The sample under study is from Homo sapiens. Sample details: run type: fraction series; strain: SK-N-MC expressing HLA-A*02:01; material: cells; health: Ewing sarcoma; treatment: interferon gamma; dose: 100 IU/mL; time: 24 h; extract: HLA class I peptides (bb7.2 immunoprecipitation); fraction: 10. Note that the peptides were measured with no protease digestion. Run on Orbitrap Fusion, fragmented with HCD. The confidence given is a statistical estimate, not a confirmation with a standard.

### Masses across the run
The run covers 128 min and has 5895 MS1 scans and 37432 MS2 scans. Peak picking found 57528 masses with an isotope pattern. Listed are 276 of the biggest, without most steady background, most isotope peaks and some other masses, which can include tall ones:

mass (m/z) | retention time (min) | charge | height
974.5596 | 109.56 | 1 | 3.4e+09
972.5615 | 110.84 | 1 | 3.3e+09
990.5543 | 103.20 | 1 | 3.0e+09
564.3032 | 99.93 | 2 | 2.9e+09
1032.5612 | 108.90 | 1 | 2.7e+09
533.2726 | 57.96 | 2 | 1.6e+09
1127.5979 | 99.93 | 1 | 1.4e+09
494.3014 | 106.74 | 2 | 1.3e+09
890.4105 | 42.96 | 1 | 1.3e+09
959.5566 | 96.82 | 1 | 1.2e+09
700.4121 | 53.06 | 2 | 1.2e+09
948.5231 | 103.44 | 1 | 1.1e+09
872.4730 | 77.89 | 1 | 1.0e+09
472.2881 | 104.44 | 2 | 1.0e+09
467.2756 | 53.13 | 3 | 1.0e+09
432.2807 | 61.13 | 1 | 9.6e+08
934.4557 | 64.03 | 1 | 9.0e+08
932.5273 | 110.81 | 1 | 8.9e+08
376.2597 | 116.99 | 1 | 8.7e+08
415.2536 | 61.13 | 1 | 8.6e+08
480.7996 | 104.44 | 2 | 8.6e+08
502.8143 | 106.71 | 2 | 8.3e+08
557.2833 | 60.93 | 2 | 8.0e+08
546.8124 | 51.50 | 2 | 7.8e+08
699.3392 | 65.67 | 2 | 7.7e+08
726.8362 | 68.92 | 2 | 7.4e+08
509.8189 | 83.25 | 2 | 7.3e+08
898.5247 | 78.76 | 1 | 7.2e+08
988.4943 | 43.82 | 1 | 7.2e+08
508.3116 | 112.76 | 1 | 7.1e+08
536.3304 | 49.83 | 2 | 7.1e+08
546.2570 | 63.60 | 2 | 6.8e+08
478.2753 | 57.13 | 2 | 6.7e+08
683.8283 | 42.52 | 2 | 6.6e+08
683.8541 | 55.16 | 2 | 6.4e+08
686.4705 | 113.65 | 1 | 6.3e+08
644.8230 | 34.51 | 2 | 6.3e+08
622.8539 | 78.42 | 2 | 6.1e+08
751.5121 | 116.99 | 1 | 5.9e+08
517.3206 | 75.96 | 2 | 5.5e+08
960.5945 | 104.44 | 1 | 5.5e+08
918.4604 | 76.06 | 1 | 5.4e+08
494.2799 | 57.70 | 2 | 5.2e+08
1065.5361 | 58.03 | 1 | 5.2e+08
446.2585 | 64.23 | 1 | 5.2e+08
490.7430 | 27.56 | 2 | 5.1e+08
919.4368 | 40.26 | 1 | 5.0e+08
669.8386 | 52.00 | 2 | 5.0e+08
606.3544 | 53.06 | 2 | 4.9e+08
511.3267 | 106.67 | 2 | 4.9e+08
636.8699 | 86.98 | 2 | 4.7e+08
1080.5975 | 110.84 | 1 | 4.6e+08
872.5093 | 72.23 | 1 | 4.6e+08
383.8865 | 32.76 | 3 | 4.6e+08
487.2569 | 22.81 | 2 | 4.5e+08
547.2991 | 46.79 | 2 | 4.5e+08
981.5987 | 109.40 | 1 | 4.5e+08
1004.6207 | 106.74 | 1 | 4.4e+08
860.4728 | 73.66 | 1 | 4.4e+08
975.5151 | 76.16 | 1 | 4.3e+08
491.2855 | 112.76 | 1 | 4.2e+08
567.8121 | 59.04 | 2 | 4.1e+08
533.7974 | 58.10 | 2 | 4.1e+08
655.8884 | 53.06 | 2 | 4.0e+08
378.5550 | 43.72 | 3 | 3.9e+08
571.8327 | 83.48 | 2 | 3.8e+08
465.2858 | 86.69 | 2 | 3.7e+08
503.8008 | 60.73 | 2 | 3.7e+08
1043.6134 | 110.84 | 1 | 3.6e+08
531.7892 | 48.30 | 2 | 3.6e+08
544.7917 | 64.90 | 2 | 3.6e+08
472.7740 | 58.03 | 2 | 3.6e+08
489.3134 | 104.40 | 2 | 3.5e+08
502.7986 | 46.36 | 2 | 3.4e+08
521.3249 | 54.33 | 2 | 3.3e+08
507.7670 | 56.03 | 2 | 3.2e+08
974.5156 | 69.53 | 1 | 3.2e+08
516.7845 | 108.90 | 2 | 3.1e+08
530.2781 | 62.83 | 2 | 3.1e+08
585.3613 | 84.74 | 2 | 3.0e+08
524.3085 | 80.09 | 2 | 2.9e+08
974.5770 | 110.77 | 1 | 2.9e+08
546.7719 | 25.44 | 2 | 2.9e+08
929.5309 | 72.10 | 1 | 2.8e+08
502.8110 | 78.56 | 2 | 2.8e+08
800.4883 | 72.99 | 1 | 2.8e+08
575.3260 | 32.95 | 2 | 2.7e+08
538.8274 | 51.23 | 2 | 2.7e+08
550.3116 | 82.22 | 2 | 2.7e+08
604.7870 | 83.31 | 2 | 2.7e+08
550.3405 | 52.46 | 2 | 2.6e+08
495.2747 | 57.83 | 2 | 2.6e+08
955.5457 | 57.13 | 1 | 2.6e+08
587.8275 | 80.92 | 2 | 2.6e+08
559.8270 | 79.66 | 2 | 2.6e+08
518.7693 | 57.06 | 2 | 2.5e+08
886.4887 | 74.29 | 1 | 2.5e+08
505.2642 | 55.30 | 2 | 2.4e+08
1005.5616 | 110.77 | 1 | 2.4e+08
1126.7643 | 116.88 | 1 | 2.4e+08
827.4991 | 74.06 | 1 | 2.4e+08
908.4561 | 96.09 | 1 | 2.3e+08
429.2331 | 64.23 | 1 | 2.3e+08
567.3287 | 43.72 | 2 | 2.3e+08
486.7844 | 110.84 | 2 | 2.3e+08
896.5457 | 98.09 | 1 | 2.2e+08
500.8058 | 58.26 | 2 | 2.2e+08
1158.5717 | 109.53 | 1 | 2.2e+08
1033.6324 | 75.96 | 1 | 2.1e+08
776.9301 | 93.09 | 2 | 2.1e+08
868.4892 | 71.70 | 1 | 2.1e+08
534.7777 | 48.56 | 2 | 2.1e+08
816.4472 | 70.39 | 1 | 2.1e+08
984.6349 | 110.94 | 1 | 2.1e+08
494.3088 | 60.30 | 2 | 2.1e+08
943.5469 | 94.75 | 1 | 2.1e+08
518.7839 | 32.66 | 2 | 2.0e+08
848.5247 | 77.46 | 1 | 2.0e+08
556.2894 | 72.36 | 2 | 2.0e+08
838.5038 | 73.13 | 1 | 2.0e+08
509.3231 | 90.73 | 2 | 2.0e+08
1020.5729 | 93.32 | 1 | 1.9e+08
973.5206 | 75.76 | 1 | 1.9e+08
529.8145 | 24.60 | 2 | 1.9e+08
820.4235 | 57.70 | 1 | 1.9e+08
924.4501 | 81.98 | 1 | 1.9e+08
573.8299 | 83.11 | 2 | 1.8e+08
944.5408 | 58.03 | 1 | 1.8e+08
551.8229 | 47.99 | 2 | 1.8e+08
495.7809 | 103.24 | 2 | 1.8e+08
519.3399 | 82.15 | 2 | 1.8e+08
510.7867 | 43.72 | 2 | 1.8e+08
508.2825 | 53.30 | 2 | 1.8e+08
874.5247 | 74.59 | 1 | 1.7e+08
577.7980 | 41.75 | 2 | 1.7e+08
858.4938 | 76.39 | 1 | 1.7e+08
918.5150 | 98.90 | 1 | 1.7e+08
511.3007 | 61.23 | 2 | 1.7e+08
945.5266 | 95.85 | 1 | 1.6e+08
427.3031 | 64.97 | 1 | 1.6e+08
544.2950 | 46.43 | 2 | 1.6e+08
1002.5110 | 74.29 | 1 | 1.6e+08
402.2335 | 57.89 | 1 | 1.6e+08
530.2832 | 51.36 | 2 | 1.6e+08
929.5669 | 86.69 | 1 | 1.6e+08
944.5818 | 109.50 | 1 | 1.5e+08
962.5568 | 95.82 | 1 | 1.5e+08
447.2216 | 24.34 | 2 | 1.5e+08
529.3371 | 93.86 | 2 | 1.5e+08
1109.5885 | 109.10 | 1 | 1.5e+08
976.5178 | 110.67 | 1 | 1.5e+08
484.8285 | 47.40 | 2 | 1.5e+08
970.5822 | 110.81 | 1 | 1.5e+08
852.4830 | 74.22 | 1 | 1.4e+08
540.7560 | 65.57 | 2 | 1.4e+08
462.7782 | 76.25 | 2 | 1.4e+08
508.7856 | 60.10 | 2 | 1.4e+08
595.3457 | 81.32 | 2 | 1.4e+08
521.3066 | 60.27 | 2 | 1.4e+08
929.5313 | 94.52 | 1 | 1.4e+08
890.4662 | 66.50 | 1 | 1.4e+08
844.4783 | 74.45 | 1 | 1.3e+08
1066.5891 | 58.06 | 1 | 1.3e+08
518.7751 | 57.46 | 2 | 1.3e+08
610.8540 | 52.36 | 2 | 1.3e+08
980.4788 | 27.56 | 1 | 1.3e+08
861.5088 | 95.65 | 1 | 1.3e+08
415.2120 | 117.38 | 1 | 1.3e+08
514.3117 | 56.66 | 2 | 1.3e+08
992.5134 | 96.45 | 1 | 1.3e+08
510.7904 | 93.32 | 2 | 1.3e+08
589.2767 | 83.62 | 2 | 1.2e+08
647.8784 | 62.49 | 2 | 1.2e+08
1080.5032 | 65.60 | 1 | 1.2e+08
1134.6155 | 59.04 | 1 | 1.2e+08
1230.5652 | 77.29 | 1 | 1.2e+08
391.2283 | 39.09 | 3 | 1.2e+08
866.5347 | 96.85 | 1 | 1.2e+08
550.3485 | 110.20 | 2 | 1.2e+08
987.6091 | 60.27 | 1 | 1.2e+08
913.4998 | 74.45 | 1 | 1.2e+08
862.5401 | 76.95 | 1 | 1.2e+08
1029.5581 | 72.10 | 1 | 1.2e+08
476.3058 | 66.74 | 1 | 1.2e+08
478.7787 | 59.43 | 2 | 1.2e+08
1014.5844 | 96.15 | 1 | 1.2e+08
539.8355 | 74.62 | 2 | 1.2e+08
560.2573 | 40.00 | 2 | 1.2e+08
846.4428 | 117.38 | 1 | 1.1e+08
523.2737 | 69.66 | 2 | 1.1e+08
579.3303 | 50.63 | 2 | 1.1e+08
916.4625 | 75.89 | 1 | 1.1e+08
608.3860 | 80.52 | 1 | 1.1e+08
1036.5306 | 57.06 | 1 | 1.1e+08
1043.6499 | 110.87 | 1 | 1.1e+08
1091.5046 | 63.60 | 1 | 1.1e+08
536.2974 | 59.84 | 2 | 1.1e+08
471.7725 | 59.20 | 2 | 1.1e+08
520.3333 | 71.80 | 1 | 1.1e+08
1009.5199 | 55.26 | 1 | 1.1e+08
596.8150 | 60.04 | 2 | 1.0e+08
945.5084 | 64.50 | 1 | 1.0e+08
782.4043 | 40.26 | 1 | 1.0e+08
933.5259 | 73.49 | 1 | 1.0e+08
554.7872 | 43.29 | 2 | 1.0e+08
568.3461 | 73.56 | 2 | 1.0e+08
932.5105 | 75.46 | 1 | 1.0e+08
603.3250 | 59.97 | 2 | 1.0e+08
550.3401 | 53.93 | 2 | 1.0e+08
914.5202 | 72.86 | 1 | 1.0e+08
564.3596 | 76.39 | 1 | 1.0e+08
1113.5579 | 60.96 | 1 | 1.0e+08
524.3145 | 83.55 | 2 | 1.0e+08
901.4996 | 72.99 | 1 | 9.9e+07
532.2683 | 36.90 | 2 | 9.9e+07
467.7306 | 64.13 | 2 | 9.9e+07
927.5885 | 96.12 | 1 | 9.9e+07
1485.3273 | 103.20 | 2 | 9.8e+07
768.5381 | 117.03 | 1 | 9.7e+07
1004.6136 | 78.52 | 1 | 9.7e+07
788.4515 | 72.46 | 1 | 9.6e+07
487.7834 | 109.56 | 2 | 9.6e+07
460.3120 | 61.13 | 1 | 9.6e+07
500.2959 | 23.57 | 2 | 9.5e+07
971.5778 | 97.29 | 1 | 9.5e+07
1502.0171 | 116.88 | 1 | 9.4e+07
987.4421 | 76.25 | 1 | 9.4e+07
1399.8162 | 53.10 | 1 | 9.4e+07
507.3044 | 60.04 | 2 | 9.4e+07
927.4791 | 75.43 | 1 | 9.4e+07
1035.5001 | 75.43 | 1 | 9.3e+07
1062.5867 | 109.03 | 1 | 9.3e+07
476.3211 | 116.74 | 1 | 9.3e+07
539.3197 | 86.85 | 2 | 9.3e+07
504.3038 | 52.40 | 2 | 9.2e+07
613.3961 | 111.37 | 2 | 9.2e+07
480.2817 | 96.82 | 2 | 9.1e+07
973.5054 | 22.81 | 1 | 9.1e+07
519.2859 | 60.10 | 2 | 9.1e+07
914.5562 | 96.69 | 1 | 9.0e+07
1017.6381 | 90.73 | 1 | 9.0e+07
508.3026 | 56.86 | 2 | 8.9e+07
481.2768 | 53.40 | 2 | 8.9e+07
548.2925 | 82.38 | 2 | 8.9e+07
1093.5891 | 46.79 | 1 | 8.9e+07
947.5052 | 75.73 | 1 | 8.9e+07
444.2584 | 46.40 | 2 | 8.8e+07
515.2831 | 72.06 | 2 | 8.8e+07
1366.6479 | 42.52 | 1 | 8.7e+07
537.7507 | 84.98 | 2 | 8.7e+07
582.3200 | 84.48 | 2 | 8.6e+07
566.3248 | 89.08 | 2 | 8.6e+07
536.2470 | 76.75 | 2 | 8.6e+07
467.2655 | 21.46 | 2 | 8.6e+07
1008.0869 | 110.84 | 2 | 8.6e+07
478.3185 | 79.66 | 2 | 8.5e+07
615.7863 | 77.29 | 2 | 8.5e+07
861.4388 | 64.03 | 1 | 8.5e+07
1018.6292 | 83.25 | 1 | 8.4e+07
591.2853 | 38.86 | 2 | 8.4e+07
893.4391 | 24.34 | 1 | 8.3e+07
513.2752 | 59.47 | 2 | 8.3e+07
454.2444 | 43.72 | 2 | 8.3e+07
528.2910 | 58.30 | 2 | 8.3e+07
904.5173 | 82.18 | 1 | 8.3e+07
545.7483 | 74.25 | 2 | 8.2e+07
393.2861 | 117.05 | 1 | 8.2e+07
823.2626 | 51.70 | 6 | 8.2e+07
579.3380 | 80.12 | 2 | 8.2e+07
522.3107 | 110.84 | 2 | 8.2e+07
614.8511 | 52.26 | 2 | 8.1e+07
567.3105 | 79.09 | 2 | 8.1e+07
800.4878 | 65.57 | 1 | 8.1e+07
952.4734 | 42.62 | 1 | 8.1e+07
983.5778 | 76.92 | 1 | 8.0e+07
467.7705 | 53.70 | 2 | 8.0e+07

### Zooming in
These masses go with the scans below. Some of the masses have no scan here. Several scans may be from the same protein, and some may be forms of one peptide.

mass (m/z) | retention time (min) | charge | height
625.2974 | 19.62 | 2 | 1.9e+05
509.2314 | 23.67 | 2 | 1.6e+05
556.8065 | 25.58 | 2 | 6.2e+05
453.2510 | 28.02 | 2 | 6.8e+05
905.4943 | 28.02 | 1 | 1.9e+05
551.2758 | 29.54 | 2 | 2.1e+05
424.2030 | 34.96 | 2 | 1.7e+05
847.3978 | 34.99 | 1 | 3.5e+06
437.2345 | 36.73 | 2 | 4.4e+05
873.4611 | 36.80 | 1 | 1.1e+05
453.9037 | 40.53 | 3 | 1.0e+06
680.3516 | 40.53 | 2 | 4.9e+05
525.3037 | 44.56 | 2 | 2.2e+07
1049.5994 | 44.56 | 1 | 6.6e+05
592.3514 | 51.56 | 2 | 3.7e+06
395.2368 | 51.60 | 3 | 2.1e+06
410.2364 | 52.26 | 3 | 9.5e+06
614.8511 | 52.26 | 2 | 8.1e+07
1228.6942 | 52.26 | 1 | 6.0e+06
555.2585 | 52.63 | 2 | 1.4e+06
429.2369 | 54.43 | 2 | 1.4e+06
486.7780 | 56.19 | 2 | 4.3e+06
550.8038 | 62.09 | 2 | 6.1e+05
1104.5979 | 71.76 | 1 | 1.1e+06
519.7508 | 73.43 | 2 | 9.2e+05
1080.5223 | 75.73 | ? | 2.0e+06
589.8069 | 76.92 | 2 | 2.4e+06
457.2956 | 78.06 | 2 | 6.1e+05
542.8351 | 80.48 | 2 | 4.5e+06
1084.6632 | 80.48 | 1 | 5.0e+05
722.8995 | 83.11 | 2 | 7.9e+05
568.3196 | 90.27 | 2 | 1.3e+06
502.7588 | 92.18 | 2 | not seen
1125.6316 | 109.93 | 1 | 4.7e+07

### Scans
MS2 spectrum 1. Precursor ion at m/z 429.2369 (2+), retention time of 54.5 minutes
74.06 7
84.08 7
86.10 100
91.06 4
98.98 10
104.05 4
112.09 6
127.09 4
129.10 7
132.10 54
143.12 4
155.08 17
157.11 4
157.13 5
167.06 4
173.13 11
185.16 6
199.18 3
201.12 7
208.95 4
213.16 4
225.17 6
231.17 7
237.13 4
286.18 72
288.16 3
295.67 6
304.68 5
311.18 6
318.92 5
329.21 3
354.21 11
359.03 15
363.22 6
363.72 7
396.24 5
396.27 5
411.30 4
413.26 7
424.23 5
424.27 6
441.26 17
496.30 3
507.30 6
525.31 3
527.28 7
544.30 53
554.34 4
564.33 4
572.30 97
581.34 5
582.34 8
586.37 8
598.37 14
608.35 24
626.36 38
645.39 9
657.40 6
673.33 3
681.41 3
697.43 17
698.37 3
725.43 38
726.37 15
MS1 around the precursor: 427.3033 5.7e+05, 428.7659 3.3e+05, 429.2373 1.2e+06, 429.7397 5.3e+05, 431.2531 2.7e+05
Candidate sequences:
  RLGGGMPGL (prob. 90%)
Explained peaks: 132.10 = y1, 286.18 = y3, 441.26 = b5, 572.30 = b6, 726.37 = b8, 424.23 = b5-17, 413.26 = a5, 544.30 = a6, 698.37 = a8, 127.09 = internal-PG-28, 155.08 = internal-PG, 86.10 = immonium L/I, 104.05 = immonium M, 112.09 = immonium R-17

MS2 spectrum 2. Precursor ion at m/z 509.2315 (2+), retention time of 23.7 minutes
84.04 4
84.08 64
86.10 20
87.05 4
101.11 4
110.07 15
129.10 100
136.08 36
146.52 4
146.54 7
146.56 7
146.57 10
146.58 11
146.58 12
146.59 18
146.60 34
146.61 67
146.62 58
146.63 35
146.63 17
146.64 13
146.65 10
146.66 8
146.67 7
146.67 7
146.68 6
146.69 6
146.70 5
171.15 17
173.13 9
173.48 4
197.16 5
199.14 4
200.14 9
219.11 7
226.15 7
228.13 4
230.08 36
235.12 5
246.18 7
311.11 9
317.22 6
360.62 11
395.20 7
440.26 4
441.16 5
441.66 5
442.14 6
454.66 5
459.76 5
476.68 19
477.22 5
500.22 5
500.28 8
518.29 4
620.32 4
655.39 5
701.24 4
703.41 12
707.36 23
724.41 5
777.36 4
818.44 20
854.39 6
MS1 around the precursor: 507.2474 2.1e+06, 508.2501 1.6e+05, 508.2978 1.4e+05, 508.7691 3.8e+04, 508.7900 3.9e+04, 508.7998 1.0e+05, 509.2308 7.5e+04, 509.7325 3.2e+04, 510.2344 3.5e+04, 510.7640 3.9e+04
Candidate sequences:
  YM[+15.9949]SSTDAKV (prob. 90%)
Explained peaks: 246.18 = y2, 317.22 = y3, 620.32 = y6, 707.36 = y7, 854.39 = y8, 311.11 = b2, 701.24 = b6, 500.22 = precursor-18^2, 84.08 = immonium K-17, 101.11 = immonium K, 136.08 = immonium Y

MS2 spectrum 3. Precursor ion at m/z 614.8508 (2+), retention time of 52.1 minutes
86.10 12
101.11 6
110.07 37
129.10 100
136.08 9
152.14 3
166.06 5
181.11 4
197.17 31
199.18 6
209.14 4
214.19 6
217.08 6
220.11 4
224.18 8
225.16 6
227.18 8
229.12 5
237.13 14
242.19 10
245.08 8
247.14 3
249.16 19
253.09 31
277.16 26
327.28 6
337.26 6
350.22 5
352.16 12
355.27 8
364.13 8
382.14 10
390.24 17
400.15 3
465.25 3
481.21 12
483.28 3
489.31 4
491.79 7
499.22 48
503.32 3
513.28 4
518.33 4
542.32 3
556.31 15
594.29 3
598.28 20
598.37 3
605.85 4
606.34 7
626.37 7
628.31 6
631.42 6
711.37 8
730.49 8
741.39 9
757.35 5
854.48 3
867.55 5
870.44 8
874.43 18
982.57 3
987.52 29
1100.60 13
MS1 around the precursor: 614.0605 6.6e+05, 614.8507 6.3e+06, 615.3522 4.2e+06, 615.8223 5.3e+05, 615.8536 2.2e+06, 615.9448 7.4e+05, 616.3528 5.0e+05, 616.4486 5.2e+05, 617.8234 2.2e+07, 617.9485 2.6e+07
Candidate sequences:
  KIIYIVHDEV (prob. 99%)
Explained peaks: 499.22 = y4, 598.28 = y5, 711.37 = y6, 874.43 = y7, 987.52 = y8, 1100.60 = y9, 242.19 = b2, 355.27 = b3, 518.33 = b4, 631.42 = b5, 730.49 = b6, 867.55 = b7, 982.57 = b8, 491.79 = b8^2, 556.31 = b9^2, 229.12 = y2-18, 481.21 = y4-18, 224.18 = b2-18, 225.16 = b2-17, 337.26 = b3-18, 483.28 = b8-17^2, 101.11 = a1, 214.19 = a2, 327.28 = a3, 605.85 = precursor-18^2, 606.34 = precursor-17^2, 199.18 = internal-II-28, 209.14 = internal-VH-28, 217.08 = internal-DE-28, 227.18 = internal-II, 237.13 = internal-VH, 245.08 = internal-DE, 249.16 = internal-IY-28, 253.09 = internal-HD, 277.16 = internal-IY, 350.22 = internal-IVH, 352.16 = internal-VHD, 364.13 = internal-HDE-18, 382.14 = internal-HDE, 390.24 = internal-IIY, 465.25 = internal-IVHD, 489.31 = internal-IYIV, 503.32 = internal-IIYI, 513.28 = internal-YIVH, 86.10 = immonium L/I, 110.07 = immonium H, 136.08 = immonium Y

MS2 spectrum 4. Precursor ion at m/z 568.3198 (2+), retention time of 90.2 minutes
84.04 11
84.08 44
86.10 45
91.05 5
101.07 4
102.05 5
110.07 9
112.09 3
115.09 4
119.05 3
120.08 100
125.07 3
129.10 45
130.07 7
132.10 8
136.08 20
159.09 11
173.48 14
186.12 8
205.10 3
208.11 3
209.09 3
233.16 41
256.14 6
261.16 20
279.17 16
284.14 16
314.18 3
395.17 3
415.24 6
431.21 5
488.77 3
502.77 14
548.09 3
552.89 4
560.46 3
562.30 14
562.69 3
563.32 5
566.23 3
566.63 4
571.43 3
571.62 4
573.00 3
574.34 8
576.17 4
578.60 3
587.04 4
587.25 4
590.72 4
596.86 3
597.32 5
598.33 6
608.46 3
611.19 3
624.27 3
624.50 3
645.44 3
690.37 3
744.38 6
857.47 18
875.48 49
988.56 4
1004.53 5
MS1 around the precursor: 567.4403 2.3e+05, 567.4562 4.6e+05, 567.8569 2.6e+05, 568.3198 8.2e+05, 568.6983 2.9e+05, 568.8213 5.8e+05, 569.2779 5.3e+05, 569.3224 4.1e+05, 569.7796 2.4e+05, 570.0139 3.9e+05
Candidate sequences:
  FLGKQPWFL (prob. 99%)
Explained peaks: 132.10 = y1, 279.17 = y2, 562.30 = y4, 690.37 = y5, 875.48 = y7, 988.56 = y8, 261.16 = b2, 574.34 = b5, 857.47 = b7, 1004.53 = b8, 502.77 = b8^2, 233.16 = a2, 186.12 = internal-GK, 256.14 = internal-PW-28, 284.14 = internal-PW, 314.18 = internal-GKQ, 431.21 = internal-PWF, 84.04 = immonium Q-17, 84.08 = immonium K-17, 86.10 = immonium L/I, 101.07 = immonium Q, 120.08 = immonium F, 159.09 = immonium W

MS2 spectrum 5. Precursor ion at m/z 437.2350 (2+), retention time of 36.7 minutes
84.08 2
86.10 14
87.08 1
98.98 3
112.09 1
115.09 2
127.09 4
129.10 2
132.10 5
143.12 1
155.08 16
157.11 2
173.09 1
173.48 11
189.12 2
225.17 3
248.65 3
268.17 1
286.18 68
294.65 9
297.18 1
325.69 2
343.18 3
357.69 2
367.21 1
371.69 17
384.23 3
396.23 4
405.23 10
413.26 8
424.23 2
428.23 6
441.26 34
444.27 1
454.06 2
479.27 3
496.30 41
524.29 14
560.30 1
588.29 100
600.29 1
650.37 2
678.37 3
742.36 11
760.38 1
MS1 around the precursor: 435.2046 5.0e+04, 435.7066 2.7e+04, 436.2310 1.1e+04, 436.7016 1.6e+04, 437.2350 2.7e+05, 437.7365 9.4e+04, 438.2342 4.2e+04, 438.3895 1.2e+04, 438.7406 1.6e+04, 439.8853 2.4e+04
Against scan 1, this peptide measures about 16.00 Da heavier. The peaks in common include that scan's b5, y1 and y3. Shifted by that mass: scan 1's b6 to 588.29, b8 to 742.36.
Candidate sequences:
  RLGGGM[+15.9949]PGL (prob. 99%)
Explained peaks: 132.10 = y1, 189.12 = y2, 286.18 = y3, 384.23 = b4, 441.26 = b5, 588.29 = b6, 294.65 = b6^2, 343.18 = b7^2, 742.36 = b8, 371.69 = b8^2, 268.17 = y3-18, 367.21 = b4-17, 424.23 = b5-17, 524.29 = b6-64, 678.37 = b8-64, 413.26 = a5, 560.30 = a6, 405.23 = precursor-64^2, 428.23 = precursor-18^2, 127.09 = internal-PG-28, 155.08 = internal-PG, 86.10 = immonium L/I, 112.09 = immonium R-17

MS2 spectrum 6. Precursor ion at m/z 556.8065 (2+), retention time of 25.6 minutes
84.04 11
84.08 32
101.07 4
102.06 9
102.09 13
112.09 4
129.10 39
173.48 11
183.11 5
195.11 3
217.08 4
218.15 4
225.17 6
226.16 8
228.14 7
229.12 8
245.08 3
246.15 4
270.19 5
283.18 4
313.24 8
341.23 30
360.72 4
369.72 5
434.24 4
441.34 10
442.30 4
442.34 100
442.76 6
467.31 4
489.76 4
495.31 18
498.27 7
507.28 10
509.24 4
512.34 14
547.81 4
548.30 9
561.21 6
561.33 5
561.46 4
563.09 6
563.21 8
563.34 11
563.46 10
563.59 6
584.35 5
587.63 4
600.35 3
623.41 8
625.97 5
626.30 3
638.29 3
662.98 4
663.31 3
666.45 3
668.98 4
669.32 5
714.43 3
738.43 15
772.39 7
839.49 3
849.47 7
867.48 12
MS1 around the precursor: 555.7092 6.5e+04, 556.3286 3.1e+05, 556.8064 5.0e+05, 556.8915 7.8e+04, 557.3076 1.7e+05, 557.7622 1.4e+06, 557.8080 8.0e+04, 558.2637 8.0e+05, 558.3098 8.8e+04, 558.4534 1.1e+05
Candidate sequences:
  RLAPGKDEQV (prob. 99%)
Explained peaks: 246.15 = y2, 772.39 = y7, 270.19 = b2, 341.23 = b3, 495.31 = b5, 623.41 = b6, 738.43 = b7, 369.72 = b7^2, 867.48 = b8, 434.24 = b8^2, 498.27 = b9^2, 228.14 = y2-18, 229.12 = y2-17, 360.72 = b7-18^2, 849.47 = b8-18, 489.76 = b9-17^2, 313.24 = a3, 467.31 = a5, 839.49 = a8, 547.81 = precursor-18^2, 548.30 = precursor-17^2, 283.18 = internal-PGK, 84.04 = immonium E-18, 84.08 = immonium K-17, 101.07 = immonium Q, 102.06 = immonium E, 112.09 = immonium R-17

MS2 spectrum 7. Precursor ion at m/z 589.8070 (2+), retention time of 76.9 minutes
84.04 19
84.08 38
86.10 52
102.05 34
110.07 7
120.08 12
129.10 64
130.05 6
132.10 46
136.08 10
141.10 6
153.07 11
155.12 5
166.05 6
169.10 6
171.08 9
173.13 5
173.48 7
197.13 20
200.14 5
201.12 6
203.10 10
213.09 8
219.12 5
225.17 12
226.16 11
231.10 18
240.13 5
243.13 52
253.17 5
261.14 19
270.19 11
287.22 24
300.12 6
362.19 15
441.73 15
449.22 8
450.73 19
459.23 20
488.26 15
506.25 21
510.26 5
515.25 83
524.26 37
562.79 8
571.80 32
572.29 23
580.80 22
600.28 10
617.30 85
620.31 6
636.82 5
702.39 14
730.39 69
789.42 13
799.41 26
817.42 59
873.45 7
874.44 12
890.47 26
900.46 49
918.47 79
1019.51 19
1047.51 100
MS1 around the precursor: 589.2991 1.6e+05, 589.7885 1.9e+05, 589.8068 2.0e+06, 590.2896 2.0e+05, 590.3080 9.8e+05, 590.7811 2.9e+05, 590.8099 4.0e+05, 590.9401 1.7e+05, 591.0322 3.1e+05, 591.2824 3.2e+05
Candidate sequences: none found

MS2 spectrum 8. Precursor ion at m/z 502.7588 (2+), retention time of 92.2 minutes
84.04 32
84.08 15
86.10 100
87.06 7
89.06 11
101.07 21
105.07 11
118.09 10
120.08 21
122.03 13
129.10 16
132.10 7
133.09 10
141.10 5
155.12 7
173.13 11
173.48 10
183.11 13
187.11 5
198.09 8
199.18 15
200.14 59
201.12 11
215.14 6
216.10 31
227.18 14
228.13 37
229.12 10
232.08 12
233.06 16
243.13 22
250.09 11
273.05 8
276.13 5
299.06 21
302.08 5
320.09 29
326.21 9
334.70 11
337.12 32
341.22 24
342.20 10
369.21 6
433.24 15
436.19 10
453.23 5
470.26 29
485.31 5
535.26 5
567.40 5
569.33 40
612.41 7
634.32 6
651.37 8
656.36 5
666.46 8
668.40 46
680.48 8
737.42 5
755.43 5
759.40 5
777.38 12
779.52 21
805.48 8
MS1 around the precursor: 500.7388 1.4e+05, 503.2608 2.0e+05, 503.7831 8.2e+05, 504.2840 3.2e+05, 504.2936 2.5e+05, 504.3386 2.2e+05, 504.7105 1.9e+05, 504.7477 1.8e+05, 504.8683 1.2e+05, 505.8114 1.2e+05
Candidate sequences:
  NLLEVVSQC (prob. 99%)
Explained peaks: 122.03 = y1, 250.09 = y2, 337.12 = y3, 436.19 = y4, 535.26 = y5, 777.38 = y7, 228.13 = b2, 341.22 = b3, 470.26 = b4, 569.33 = b5, 668.40 = b6, 755.43 = b7, 232.08 = y2-18, 233.06 = y2-17, 320.09 = y3-17, 453.23 = b4-17, 651.37 = b6-17, 737.42 = b7-18, 87.06 = a1, 200.14 = a2, 187.11 = internal-VS, 198.09 = internal-SQ-18, 199.18 = internal-LL-28, 201.12 = internal-EV-28, 215.14 = internal-LE-28, 216.10 = internal-SQ, 227.18 = internal-LL, 229.12 = internal-EV, 243.13 = internal-LE, 342.20 = internal-LEV, 84.04 = immonium E-18, 86.10 = immonium L/I, 101.07 = immonium Q

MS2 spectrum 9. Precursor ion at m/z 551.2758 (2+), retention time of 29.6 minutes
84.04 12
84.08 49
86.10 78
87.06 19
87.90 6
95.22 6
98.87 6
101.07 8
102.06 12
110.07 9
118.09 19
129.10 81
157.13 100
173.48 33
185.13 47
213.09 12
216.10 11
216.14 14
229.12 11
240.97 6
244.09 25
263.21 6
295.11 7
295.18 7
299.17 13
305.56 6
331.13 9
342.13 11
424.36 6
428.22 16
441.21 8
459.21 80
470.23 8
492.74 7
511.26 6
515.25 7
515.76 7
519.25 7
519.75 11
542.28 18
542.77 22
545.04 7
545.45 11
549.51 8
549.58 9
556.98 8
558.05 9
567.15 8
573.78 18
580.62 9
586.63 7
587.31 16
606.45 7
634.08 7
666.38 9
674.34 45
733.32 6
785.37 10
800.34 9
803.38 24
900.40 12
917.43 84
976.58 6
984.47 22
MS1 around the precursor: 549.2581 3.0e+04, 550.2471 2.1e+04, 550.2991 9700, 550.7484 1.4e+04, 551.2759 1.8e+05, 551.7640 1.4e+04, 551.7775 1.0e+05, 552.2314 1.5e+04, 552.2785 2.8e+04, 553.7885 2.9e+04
Candidate sequences:
  ALNESKPDEV (prob. 99%)
Explained peaks: 118.09 = y1, 459.21 = y4, 587.31 = y5, 674.34 = y6, 803.38 = y7, 917.43 = y8, 515.76 = y9^2, 185.13 = b2, 299.17 = b3, 428.22 = b4, 515.25 = b5, 984.47 = b9, 492.74 = b9^2, 229.12 = y2-18, 785.37 = y7-18, 900.40 = y8-17, 157.13 = a2, 542.28 = precursor-18^2, 213.09 = internal-PD, 216.10 = internal-NE-28, 216.14 = internal-SK, 244.09 = internal-NE, 331.13 = internal-NES, 342.13 = internal-PDE, 470.23 = internal-KPDE, 84.04 = immonium E-18, 84.08 = immonium K-17, 86.10 = immonium L/I, 87.06 = immonium N, 102.06 = immonium E

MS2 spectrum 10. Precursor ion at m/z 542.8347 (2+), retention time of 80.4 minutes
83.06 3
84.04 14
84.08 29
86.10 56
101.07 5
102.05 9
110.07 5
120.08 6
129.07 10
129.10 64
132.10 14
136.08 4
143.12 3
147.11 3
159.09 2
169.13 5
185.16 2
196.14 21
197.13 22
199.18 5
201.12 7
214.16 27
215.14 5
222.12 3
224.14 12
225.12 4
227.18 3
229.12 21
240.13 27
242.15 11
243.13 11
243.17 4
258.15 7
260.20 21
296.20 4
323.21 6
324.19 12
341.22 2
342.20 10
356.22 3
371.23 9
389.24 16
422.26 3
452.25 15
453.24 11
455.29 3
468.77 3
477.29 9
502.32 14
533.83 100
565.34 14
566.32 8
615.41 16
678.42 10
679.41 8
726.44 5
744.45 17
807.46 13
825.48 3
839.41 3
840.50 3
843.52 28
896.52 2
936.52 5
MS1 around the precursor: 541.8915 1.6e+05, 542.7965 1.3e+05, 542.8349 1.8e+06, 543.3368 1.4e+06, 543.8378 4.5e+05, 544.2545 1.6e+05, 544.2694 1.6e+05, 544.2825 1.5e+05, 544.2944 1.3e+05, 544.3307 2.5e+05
Candidate sequences:
  QIVELIEKI (prob. 99%)
Explained peaks: 132.10 = y1, 260.20 = y2, 389.24 = y3, 502.32 = y4, 615.41 = y5, 744.45 = y6, 843.52 = y7, 422.26 = y7^2, 242.15 = b2, 341.22 = b3, 825.48 = b7, 477.29 = b8^2, 243.17 = y2-17, 371.23 = y3-18, 726.44 = y6-18, 224.14 = b2-18, 225.12 = b2-17, 323.21 = b3-18, 324.19 = b3-17, 452.25 = b4-18, 453.24 = b4-17, 565.34 = b5-18, 566.32 = b5-17, 678.42 = b6-18, 679.41 = b6-17, 807.46 = b7-18, 468.77 = b8-17^2, 101.07 = a1, 214.16 = a2, 533.83 = precursor-18^2, 199.18 = internal-LI-28, 201.12 = internal-VE-28, 215.14 = internal-EL-28, 227.18 = internal-LI, 229.12 = internal-VE, 240.13 = internal-EK-18, 243.13 = internal-EL, 258.15 = internal-EK, 342.20 = internal-IVE, 356.22 = internal-ELI, 455.29 = internal-IVEL, 84.04 = immonium E-18, 84.08 = immonium K-17, 86.10 = immonium L/I, 102.05 = immonium E

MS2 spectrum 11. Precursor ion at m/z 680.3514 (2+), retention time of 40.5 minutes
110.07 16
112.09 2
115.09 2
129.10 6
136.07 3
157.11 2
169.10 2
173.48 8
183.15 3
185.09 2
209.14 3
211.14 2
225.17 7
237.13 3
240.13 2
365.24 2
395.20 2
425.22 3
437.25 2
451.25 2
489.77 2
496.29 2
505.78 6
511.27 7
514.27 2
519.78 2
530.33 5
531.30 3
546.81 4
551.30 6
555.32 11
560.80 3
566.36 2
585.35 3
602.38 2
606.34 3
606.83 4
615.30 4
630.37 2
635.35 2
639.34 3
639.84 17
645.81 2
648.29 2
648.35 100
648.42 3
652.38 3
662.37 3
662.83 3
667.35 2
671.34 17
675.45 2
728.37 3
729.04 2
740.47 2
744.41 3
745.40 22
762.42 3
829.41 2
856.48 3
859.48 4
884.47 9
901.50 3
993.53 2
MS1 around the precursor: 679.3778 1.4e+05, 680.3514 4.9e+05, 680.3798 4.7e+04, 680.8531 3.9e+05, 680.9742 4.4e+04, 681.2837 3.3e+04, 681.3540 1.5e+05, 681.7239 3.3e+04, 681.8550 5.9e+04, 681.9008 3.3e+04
Candidate sequences:
  RLFNVDRHVGM[+15.9949] (prob. 98%)
Explained peaks: 615.30 = y5, 531.30 = b4, 630.37 = b5, 745.40 = b6, 901.50 = b7, 451.25 = b7^2, 519.78 = b8^2, 395.20 = y4-64, 551.30 = y5-64, 514.27 = b4-17, 728.37 = b6-17, 884.47 = b7-17, 511.27 = b8-17^2, 560.80 = b9-17^2, 602.38 = a5, 648.35 = precursor-64^2, 671.34 = precursor-18^2, 110.07 = immonium H, 112.09 = immonium R-17

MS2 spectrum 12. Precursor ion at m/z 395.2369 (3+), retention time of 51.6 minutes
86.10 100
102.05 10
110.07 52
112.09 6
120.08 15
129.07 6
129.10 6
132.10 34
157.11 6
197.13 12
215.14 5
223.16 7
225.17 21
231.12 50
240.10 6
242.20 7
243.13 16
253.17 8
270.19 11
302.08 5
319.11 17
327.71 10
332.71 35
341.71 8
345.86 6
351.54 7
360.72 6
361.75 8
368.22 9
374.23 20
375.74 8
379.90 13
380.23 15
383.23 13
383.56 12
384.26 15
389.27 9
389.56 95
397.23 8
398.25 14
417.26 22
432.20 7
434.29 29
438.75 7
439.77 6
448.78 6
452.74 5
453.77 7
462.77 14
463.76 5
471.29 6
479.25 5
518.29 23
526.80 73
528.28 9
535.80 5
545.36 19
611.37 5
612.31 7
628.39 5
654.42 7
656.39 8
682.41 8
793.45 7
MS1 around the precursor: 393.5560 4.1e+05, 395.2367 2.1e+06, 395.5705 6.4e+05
Candidate sequences:
  RLFKHIEQL (prob. 99%)
Explained peaks: 132.10 = y1, 270.19 = b2, 417.26 = b3, 545.36 = b4, 682.41 = b5, 341.71 = b5^2, 398.25 = b6^2, 462.77 = b7^2, 526.80 = b8^2, 243.13 = y2-17, 253.17 = b2-17, 332.71 = b5-18^2, 453.77 = b7-18^2, 518.29 = b8-17^2, 242.20 = a2, 389.27 = a3, 654.42 = a5, 389.56 = precursor-17^3, 86.10 = immonium L/I, 102.05 = immonium E, 110.07 = immonium H, 112.09 = immonium R-17, 120.08 = immonium F

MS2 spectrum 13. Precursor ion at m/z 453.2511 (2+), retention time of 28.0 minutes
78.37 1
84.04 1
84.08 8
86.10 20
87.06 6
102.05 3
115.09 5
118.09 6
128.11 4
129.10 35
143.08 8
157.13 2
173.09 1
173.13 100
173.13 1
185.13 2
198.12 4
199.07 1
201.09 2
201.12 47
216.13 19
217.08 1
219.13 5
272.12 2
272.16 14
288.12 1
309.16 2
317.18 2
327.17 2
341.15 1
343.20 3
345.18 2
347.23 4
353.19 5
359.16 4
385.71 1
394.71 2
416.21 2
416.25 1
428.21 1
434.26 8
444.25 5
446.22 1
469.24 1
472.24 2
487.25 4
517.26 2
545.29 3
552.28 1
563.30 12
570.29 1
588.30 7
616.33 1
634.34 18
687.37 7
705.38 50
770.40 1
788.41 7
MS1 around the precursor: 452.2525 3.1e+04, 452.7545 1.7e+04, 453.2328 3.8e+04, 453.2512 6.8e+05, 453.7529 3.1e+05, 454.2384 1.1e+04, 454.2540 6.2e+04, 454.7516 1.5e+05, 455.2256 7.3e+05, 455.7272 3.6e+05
Candidate sequences:
  SLAAESKTV (prob. 99%)
Explained peaks: 118.09 = y1, 219.13 = y2, 347.23 = y3, 434.26 = y4, 563.30 = y5, 634.34 = y6, 705.38 = y7, 353.19 = y7^2, 201.12 = b2, 272.16 = b3, 343.20 = b4, 472.24 = b5, 687.37 = b7, 788.41 = b8, 394.71 = b8^2, 416.25 = y4-18, 545.29 = y5-18, 616.33 = y6-18, 770.40 = b8-18, 385.71 = b8-18^2, 173.13 = a2, 444.25 = precursor-18^2, 115.09 = internal-AA-28, 143.08 = internal-AA, 157.13 = internal-LA-28, 173.09 = internal-AE-28, 185.13 = internal-LA, 198.12 = internal-SK-18, 199.07 = internal-ES-18, 201.09 = internal-AE, 216.13 = internal-SK, 217.08 = internal-ES, 272.12 = internal-AAE, 288.12 = internal-AES, 317.18 = internal-SKT, 327.17 = internal-ESK-18, 345.18 = internal-ESK, 359.16 = internal-AAES, 416.21 = internal-AESK, 446.22 = internal-ESKT, 84.04 = immonium E-18, 84.08 = immonium K-17, 86.10 = immonium L/I, 102.05 = immonium E

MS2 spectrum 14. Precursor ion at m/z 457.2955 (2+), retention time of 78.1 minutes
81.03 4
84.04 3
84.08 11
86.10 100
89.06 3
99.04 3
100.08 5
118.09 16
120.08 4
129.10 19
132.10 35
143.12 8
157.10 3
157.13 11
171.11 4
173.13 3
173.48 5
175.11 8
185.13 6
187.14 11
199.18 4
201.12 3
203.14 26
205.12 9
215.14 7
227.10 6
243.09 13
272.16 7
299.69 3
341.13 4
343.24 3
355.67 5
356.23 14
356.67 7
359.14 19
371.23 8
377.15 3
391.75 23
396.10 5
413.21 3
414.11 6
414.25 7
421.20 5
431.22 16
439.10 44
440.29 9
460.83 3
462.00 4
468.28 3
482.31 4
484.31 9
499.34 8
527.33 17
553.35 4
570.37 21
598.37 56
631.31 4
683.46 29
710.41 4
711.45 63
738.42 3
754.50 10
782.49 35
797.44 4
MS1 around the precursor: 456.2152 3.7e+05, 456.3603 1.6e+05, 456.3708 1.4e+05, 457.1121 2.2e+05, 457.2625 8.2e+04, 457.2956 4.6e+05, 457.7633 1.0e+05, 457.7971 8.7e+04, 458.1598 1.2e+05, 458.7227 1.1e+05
Candidate sequences:
  REKLALAL (prob. 40%)
  VARSLALAL (prob. 35%)
More than one sequence is compatible with the scan.
Explained peaks (top candidate): 132.10 = y1, 203.14 = y2, 414.25 = b3, 527.33 = b4, 598.37 = b5, 299.69 = b5^2, 711.45 = b6, 356.23 = b6^2, 782.49 = b7, 391.75 = b7^2, 185.13 = y2-18, 499.34 = a4, 570.37 = a5, 683.46 = a6, 754.50 = a7, 84.04 = immonium E-18, 84.08 = immonium K-17, 86.10 = immonium L/I
Likely interfering peptide: TLGVIPESV (2+), giving 118.09 = y1, 205.12 = y2, 215.14 = b2, 272.16 = b3, 371.23 = b4, 431.22 = y4, 484.31 = b5, 710.41 = b7, 797.44 = b8

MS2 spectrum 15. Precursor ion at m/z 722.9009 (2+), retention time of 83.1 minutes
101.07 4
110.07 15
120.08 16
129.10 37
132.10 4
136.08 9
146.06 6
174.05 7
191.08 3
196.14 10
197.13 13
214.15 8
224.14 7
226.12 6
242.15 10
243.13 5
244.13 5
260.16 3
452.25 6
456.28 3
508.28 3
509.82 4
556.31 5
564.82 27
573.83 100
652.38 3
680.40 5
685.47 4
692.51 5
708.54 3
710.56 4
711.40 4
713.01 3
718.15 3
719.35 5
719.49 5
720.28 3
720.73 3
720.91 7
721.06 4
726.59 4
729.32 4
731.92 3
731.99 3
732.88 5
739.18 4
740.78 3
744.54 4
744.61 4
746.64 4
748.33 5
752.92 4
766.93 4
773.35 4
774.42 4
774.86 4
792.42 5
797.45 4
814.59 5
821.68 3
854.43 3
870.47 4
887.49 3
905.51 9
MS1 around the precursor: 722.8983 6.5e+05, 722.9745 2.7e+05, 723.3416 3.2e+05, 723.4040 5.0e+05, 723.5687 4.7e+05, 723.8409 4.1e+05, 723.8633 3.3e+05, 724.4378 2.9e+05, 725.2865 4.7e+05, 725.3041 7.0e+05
Candidate sequences: no reliable match

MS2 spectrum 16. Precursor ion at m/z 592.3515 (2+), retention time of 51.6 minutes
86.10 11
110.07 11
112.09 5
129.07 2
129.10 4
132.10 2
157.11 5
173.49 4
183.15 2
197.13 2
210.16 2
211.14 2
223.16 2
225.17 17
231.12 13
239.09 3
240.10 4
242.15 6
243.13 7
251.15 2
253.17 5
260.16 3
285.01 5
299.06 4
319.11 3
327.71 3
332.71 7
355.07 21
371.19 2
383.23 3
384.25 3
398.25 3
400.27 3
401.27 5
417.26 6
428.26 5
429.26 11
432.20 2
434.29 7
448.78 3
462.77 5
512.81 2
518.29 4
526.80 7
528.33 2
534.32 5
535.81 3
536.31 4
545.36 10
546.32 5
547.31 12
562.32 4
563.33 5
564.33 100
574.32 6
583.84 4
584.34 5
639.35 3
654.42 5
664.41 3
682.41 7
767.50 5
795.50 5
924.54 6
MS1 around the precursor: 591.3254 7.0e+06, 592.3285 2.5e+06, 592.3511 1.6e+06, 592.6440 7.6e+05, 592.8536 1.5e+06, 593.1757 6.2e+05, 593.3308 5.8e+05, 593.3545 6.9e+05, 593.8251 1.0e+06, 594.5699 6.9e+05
The same neutral mass as scan 12, at another charge and at about the same time. Shared peaks include scan 12's b3, b4, b5, b6^2, b7^2, b8^2 and y1.
Candidate sequences:
  RLFKHIEQL (prob. 99%)
Explained peaks: 132.10 = y1, 260.16 = y2, 639.35 = y5, 417.26 = b3, 545.36 = b4, 682.41 = b5, 795.50 = b6, 398.25 = b6^2, 924.54 = b7, 462.77 = b7^2, 526.80 = b8^2, 242.15 = y2-18, 243.13 = y2-17, 371.19 = y3-18, 253.17 = b2-17, 528.33 = b4-17, 664.41 = b5-18, 332.71 = b5-18^2, 518.29 = b8-17^2, 654.42 = a5, 767.50 = a6, 583.84 = precursor-17^2, 86.10 = immonium L/I, 110.07 = immonium H, 112.09 = immonium R-17, 584.34 = precursor-17^2 13C

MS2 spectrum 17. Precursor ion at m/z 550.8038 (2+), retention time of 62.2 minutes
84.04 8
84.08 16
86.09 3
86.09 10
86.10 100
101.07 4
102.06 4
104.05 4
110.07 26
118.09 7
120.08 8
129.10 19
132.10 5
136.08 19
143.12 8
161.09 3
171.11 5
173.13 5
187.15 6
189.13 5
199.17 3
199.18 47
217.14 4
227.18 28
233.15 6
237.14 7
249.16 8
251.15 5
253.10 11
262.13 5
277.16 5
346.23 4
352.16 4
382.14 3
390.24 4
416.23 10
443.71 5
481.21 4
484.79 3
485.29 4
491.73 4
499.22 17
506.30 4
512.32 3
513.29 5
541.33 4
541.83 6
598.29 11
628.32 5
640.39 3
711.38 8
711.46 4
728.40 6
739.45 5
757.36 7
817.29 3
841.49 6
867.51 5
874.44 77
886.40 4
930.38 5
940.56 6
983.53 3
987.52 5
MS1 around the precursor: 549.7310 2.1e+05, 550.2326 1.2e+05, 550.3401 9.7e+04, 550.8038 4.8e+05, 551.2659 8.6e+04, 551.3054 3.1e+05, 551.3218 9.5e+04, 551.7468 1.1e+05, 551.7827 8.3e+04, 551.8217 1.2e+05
Relative to scan 3, this peptide measures about 128.09 Da lighter. The peaks in common include that scan's y4, y5, y6, y7 and y8. Shifted by that mass: scan 3's b3 to 227.18 (b2 here), b4 to 390.24 (b3 here), b7 to 739.45 (b6 here).
Candidate sequences:
  IIYIVHDEV (prob. 99%)
Explained peaks: 118.09 = y1, 499.22 = y4, 598.29 = y5, 711.38 = y6, 874.44 = y7, 987.52 = y8, 227.18 = b2, 390.24 = b3, 739.45 = b6, 983.53 = b8, 481.21 = y4-18, 199.18 = a2, 237.14 = internal-VH, 249.16 = internal-IY-28, 253.10 = internal-HD, 277.16 = internal-IY, 352.16 = internal-VHD, 382.14 = internal-HDE, 513.29 = internal-YIVH, 84.04 = immonium E-18, 86.10 = immonium L/I, 102.06 = immonium E, 110.07 = immonium H, 136.08 = immonium Y

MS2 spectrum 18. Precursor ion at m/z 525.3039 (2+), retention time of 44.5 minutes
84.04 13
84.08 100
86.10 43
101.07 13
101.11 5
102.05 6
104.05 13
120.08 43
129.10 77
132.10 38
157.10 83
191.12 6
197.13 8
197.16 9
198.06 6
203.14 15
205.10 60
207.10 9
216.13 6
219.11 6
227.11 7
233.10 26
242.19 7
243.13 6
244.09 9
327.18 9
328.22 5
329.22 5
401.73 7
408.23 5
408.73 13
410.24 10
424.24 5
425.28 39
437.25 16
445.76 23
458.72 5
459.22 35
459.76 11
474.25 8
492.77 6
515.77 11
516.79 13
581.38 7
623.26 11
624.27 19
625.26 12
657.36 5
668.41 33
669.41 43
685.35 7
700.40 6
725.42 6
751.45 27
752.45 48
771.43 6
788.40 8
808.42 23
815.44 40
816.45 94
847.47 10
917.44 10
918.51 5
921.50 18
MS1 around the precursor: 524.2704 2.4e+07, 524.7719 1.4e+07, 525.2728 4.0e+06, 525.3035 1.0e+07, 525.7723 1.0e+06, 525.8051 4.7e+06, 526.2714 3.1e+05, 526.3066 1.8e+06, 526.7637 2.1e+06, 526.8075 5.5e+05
Candidate sequences:
  KLSKDQFAL (prob. 99%)
Explained peaks: 132.10 = y1, 203.14 = y2, 808.42 = y7, 921.50 = y8, 242.19 = b2, 329.22 = b3, 700.40 = b6, 847.47 = b7, 424.24 = b7^2, 918.51 = b8, 459.76 = b8^2, 101.11 = a1, 516.79 = precursor-17^2, 84.04 = immonium Q-17, 84.08 = immonium K-17, 86.10 = immonium L/I, 101.07 = immonium Q, 120.08 = immonium F
Likely interfering peptide: TMM[+15.9949]SRPPVL (2+), giving 233.10 = b2, 328.22 = y3, 425.28 = y4, 581.38 = y5, 623.26 = b5, 668.41 = y6, 815.44 = y7

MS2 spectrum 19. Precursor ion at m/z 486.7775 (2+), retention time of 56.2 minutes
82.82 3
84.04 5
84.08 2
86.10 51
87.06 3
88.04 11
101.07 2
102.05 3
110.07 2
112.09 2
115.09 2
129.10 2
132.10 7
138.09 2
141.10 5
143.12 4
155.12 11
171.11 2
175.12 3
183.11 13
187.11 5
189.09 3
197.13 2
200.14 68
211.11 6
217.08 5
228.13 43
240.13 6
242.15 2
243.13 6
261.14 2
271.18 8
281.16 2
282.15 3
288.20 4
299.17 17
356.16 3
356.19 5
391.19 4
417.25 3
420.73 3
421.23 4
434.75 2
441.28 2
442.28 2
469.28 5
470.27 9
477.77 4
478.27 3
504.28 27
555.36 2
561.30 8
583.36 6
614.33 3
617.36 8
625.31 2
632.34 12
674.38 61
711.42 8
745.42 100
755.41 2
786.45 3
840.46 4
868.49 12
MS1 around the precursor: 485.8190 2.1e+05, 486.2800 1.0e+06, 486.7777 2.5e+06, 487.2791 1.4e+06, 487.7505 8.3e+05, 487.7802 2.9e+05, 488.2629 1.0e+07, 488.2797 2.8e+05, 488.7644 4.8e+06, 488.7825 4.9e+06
Candidate sequences:
  NLAGISERL (prob. 99%)
Explained peaks: 132.10 = y1, 288.20 = y2, 417.25 = y3, 504.28 = y4, 617.36 = y5, 674.38 = y6, 745.42 = y7, 228.13 = b2, 299.17 = b3, 356.19 = b4, 469.28 = b5, 421.23 = b8^2, 211.11 = b2-17, 281.16 = b3-18, 282.15 = b3-17, 87.06 = a1, 200.14 = a2, 271.18 = a3, 441.28 = a5, 477.77 = precursor-18^2, 478.27 = precursor-17^2, 143.12 = internal-GI-28, 171.11 = internal-GI, 189.09 = internal-SE-28, 217.08 = internal-SE, 242.15 = internal-LAG, 84.04 = immonium E-18, 86.10 = immonium L/I, 102.05 = immonium E, 112.09 = immonium R-17

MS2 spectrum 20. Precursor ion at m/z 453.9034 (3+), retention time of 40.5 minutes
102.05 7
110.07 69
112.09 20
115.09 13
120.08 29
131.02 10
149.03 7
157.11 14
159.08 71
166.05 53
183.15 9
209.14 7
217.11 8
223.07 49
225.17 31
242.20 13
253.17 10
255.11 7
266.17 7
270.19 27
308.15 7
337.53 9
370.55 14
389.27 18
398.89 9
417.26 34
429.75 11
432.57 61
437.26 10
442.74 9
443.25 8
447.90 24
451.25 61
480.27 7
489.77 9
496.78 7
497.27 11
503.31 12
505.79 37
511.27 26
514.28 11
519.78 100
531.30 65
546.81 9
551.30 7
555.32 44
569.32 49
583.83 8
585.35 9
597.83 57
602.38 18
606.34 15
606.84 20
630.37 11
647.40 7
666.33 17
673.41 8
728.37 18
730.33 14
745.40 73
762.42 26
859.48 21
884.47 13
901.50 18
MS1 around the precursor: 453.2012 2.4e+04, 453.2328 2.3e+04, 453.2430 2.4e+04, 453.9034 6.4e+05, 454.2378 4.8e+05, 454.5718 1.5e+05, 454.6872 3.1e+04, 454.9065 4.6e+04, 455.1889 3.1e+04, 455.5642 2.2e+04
Same neutral mass as scan 11, in a different charge state and at about the same time. Recurring here: scan 11's b4, b5, b6, b7, b7^2 and b8^2.
Candidate sequences:
  RLFNVDRHVGM[+15.9949] (prob. 99%)
Explained peaks: 166.05 = y1, 223.07 = y2, 308.15 = y5^2, 730.33 = y6, 270.19 = b2, 417.26 = b3, 531.30 = b4, 630.37 = b5, 745.40 = b6, 901.50 = b7, 451.25 = b7^2, 519.78 = b8^2, 569.32 = b9^2, 597.83 = b10^2, 102.05 = y1-64, 159.08 = y2-64, 551.30 = y5-64, 666.33 = y6-64, 253.17 = b2-17, 514.28 = b4-17, 728.37 = b6-17, 884.47 = b7-17, 442.74 = b7-17^2, 511.27 = b8-17^2, 242.20 = a2, 389.27 = a3, 503.31 = a4, 602.38 = a5, 432.57 = precursor-64^3, 447.90 = precursor-18^3, 110.07 = immonium H, 112.09 = immonium R-17, 120.08 = immonium F

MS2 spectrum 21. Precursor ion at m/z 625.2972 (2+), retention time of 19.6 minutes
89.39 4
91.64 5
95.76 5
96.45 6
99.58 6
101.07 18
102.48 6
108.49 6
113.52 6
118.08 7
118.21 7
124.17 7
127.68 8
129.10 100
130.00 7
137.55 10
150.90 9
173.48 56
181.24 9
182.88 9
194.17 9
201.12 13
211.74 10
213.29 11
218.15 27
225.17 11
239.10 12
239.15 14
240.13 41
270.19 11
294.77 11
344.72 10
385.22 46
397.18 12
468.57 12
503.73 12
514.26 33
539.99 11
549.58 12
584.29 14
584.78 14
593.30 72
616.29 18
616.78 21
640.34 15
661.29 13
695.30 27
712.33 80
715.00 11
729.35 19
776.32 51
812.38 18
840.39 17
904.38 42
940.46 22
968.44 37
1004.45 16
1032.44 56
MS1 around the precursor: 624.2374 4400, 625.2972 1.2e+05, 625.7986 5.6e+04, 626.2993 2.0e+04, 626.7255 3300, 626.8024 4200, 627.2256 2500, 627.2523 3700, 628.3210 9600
Candidate sequences:
  RLDEM[+15.9949]DQQKA (prob. 99%)
Explained peaks: 218.15 = y2, 270.19 = b2, 385.22 = b3, 514.26 = b4, 661.29 = b5, 776.32 = b6, 904.38 = b7, 1032.44 = b8, 201.12 = y2-17, 712.33 = b6-64, 840.39 = b7-64, 968.44 = b8-64, 593.30 = precursor-64^2, 616.29 = precursor-18^2, 616.78 = precursor-17^2, 101.07 = immonium Q

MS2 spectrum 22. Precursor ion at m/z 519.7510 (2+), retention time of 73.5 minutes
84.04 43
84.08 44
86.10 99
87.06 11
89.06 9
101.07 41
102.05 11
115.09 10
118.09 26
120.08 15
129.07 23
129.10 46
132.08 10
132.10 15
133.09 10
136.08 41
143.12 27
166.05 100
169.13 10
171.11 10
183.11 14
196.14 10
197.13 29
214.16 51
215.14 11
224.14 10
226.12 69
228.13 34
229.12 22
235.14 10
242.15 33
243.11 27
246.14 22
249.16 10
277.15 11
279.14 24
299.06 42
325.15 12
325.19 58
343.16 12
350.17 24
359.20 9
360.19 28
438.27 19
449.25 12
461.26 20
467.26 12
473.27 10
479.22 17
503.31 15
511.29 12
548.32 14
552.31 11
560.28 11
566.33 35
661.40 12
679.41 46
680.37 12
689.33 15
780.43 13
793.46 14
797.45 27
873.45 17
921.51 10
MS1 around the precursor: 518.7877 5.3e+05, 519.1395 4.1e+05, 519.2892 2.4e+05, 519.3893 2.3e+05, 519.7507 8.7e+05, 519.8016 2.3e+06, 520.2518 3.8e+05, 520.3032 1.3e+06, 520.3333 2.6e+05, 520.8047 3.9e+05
Candidate sequences:
  GLQNFEALM[+15.9949] (prob. 99%)
Explained peaks: 166.05 = y1, 279.14 = y2, 350.17 = y3, 479.22 = y4, 171.11 = b2, 560.28 = b5, 689.33 = b6, 873.45 = b8, 215.14 = y2-64, 143.12 = a2, 84.04 = immonium E-18, 86.10 = immonium L/I, 87.06 = immonium N, 101.07 = immonium Q, 102.05 = immonium E, 120.08 = immonium F
Likely interfering peptide: QIPQVLNQV (2+), giving 118.09 = y1, 242.15 = b2, 246.14 = y2, 360.19 = y3, 467.26 = b4, 473.27 = y4, 566.33 = b5, 679.41 = b6, 793.46 = b7, 797.45 = y7

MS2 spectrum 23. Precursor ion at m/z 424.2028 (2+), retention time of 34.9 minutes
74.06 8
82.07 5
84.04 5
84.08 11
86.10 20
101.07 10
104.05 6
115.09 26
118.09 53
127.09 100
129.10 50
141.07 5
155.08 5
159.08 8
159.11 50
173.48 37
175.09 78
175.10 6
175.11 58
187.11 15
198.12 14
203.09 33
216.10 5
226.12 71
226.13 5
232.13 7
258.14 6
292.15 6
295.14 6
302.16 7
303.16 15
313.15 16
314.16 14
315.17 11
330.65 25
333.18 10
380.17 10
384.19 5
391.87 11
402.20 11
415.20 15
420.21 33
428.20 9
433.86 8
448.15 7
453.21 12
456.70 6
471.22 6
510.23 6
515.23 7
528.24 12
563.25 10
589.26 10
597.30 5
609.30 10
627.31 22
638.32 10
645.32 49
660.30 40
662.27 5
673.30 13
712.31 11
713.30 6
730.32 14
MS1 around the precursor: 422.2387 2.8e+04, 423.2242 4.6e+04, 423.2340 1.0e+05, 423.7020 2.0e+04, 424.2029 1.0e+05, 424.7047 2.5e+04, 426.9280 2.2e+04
Candidate sequences:
  AMPQSGTGV (prob. 99%)
Explained peaks: 118.09 = y1, 175.11 = y2, 333.18 = y4, 420.21 = y5, 645.32 = y7, 203.09 = b2, 428.20 = b4, 515.23 = b5, 673.30 = b7, 730.32 = b8, 258.14 = y3-18, 315.17 = y4-18, 402.20 = y5-18, 627.31 = y7-18, 712.31 = b8-18, 713.30 = b8-17, 175.09 = a2, 415.20 = precursor-18^2, 216.10 = internal-GTG, 295.14 = internal-PQS-18, 313.15 = internal-PQS, 471.22 = internal-PQSGT, 528.24 = internal-PQSGTG, 74.06 = immonium T, 84.04 = immonium Q-17, 101.07 = immonium Q, 104.05 = immonium M

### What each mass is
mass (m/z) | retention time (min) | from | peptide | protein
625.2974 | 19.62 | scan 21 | RLDEM[+15.9949]DQQKA | EPS15L1
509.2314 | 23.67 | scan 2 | YM[+15.9949]SSTDAKV | UNC45A
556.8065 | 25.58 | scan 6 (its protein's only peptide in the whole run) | RLAPGKDEQV | SLC52A2 (rests on one peptide)
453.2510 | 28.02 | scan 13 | SLAAESKTV | KIF11
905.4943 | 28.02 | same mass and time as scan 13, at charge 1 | SLAAESKTV | KIF11
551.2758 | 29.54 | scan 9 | ALNESKPDEV | HELB
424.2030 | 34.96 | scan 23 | AMPQSGTGV | PSMD14
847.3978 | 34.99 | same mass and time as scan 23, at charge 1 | AMPQSGTGV | PSMD14
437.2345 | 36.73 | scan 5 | RLGGGM[+15.9949]PGL | PSMD14
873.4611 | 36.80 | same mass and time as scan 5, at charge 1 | RLGGGM[+15.9949]PGL | PSMD14
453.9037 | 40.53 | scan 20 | RLFNVDRHVGM[+15.9949] | PSMA3
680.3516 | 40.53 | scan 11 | RLFNVDRHVGM[+15.9949] | PSMA3
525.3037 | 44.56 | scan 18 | KLSKDQFAL | EPS15L1 (or a close relative)
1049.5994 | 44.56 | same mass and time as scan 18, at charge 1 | KLSKDQFAL | EPS15L1 (or a close relative)
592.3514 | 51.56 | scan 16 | RLFKHIEQL | HELB
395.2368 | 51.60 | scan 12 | RLFKHIEQL | HELB
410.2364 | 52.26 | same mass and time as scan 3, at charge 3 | KIIYIVHDEV | PSMA3
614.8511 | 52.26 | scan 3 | KIIYIVHDEV | PSMA3
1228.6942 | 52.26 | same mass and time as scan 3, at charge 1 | KIIYIVHDEV | PSMA3
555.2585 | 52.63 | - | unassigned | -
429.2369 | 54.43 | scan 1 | RLGGGMPGL | PSMD14
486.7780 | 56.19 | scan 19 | NLAGISERL | UNC45A
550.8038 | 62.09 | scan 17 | IIYIVHDEV | PSMA3
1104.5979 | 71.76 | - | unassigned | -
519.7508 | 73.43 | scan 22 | GLQNFEALM[+15.9949] | UNC45A
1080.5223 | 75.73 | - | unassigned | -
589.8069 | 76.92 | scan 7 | unassigned | -
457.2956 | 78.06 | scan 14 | REKLALAL (only a guess) | -
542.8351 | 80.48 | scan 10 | QIVELIEKI | KIF11
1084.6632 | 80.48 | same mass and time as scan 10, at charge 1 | QIVELIEKI | KIF11
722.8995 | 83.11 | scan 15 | unassigned | -
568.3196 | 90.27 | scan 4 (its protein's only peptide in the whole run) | FLGKQPWFL | GSTM2 (rests on one peptide)
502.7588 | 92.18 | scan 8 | NLLEVVSQC | KIF11
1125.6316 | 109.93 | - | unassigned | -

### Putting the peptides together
- Scans 1, 5 and 23: 2 peptides of 26S proteasome non-ATPase regulatory subunit 14 (PSMD14, O00487). These scans cover residues 6-14 and 74-82 of its 310 residues.
- Scans 2, 19 and 22: 3 peptides of Protein unc-45 homolog A (UNC45A, Q9H3U1). These scans cover residues 145-153, 747-755 and 759-767 of its 944 residues.
- Scans 3, 11, 17 and 20: 3 peptides of Proteasome subunit alpha type-3 (PSMA3, P25788). These scans cover residues 66-76 and 196-205 of its 255 residues.
- Scans 8, 10 and 13: 3 peptides of Kinesin-like protein KIF11 (KIF11, P52732). These scans cover residues 418-426, 612-620 and 846-854 of its 1056 residues.
- Scans 9, 12 and 16: 2 peptides of DNA helicase B (HELB, Q8NG08). These scans cover residues 401-410 and 487-495 of its 1087 residues.
- Scans 18 and 21: 2 peptides of Epidermal growth factor receptor substrate 15-like 1 (EPS15L1, Q9UBC2). These scans cover residues 327-335 and 448-457 of its 864 residues. 1 of the peptides could also come from a close relative.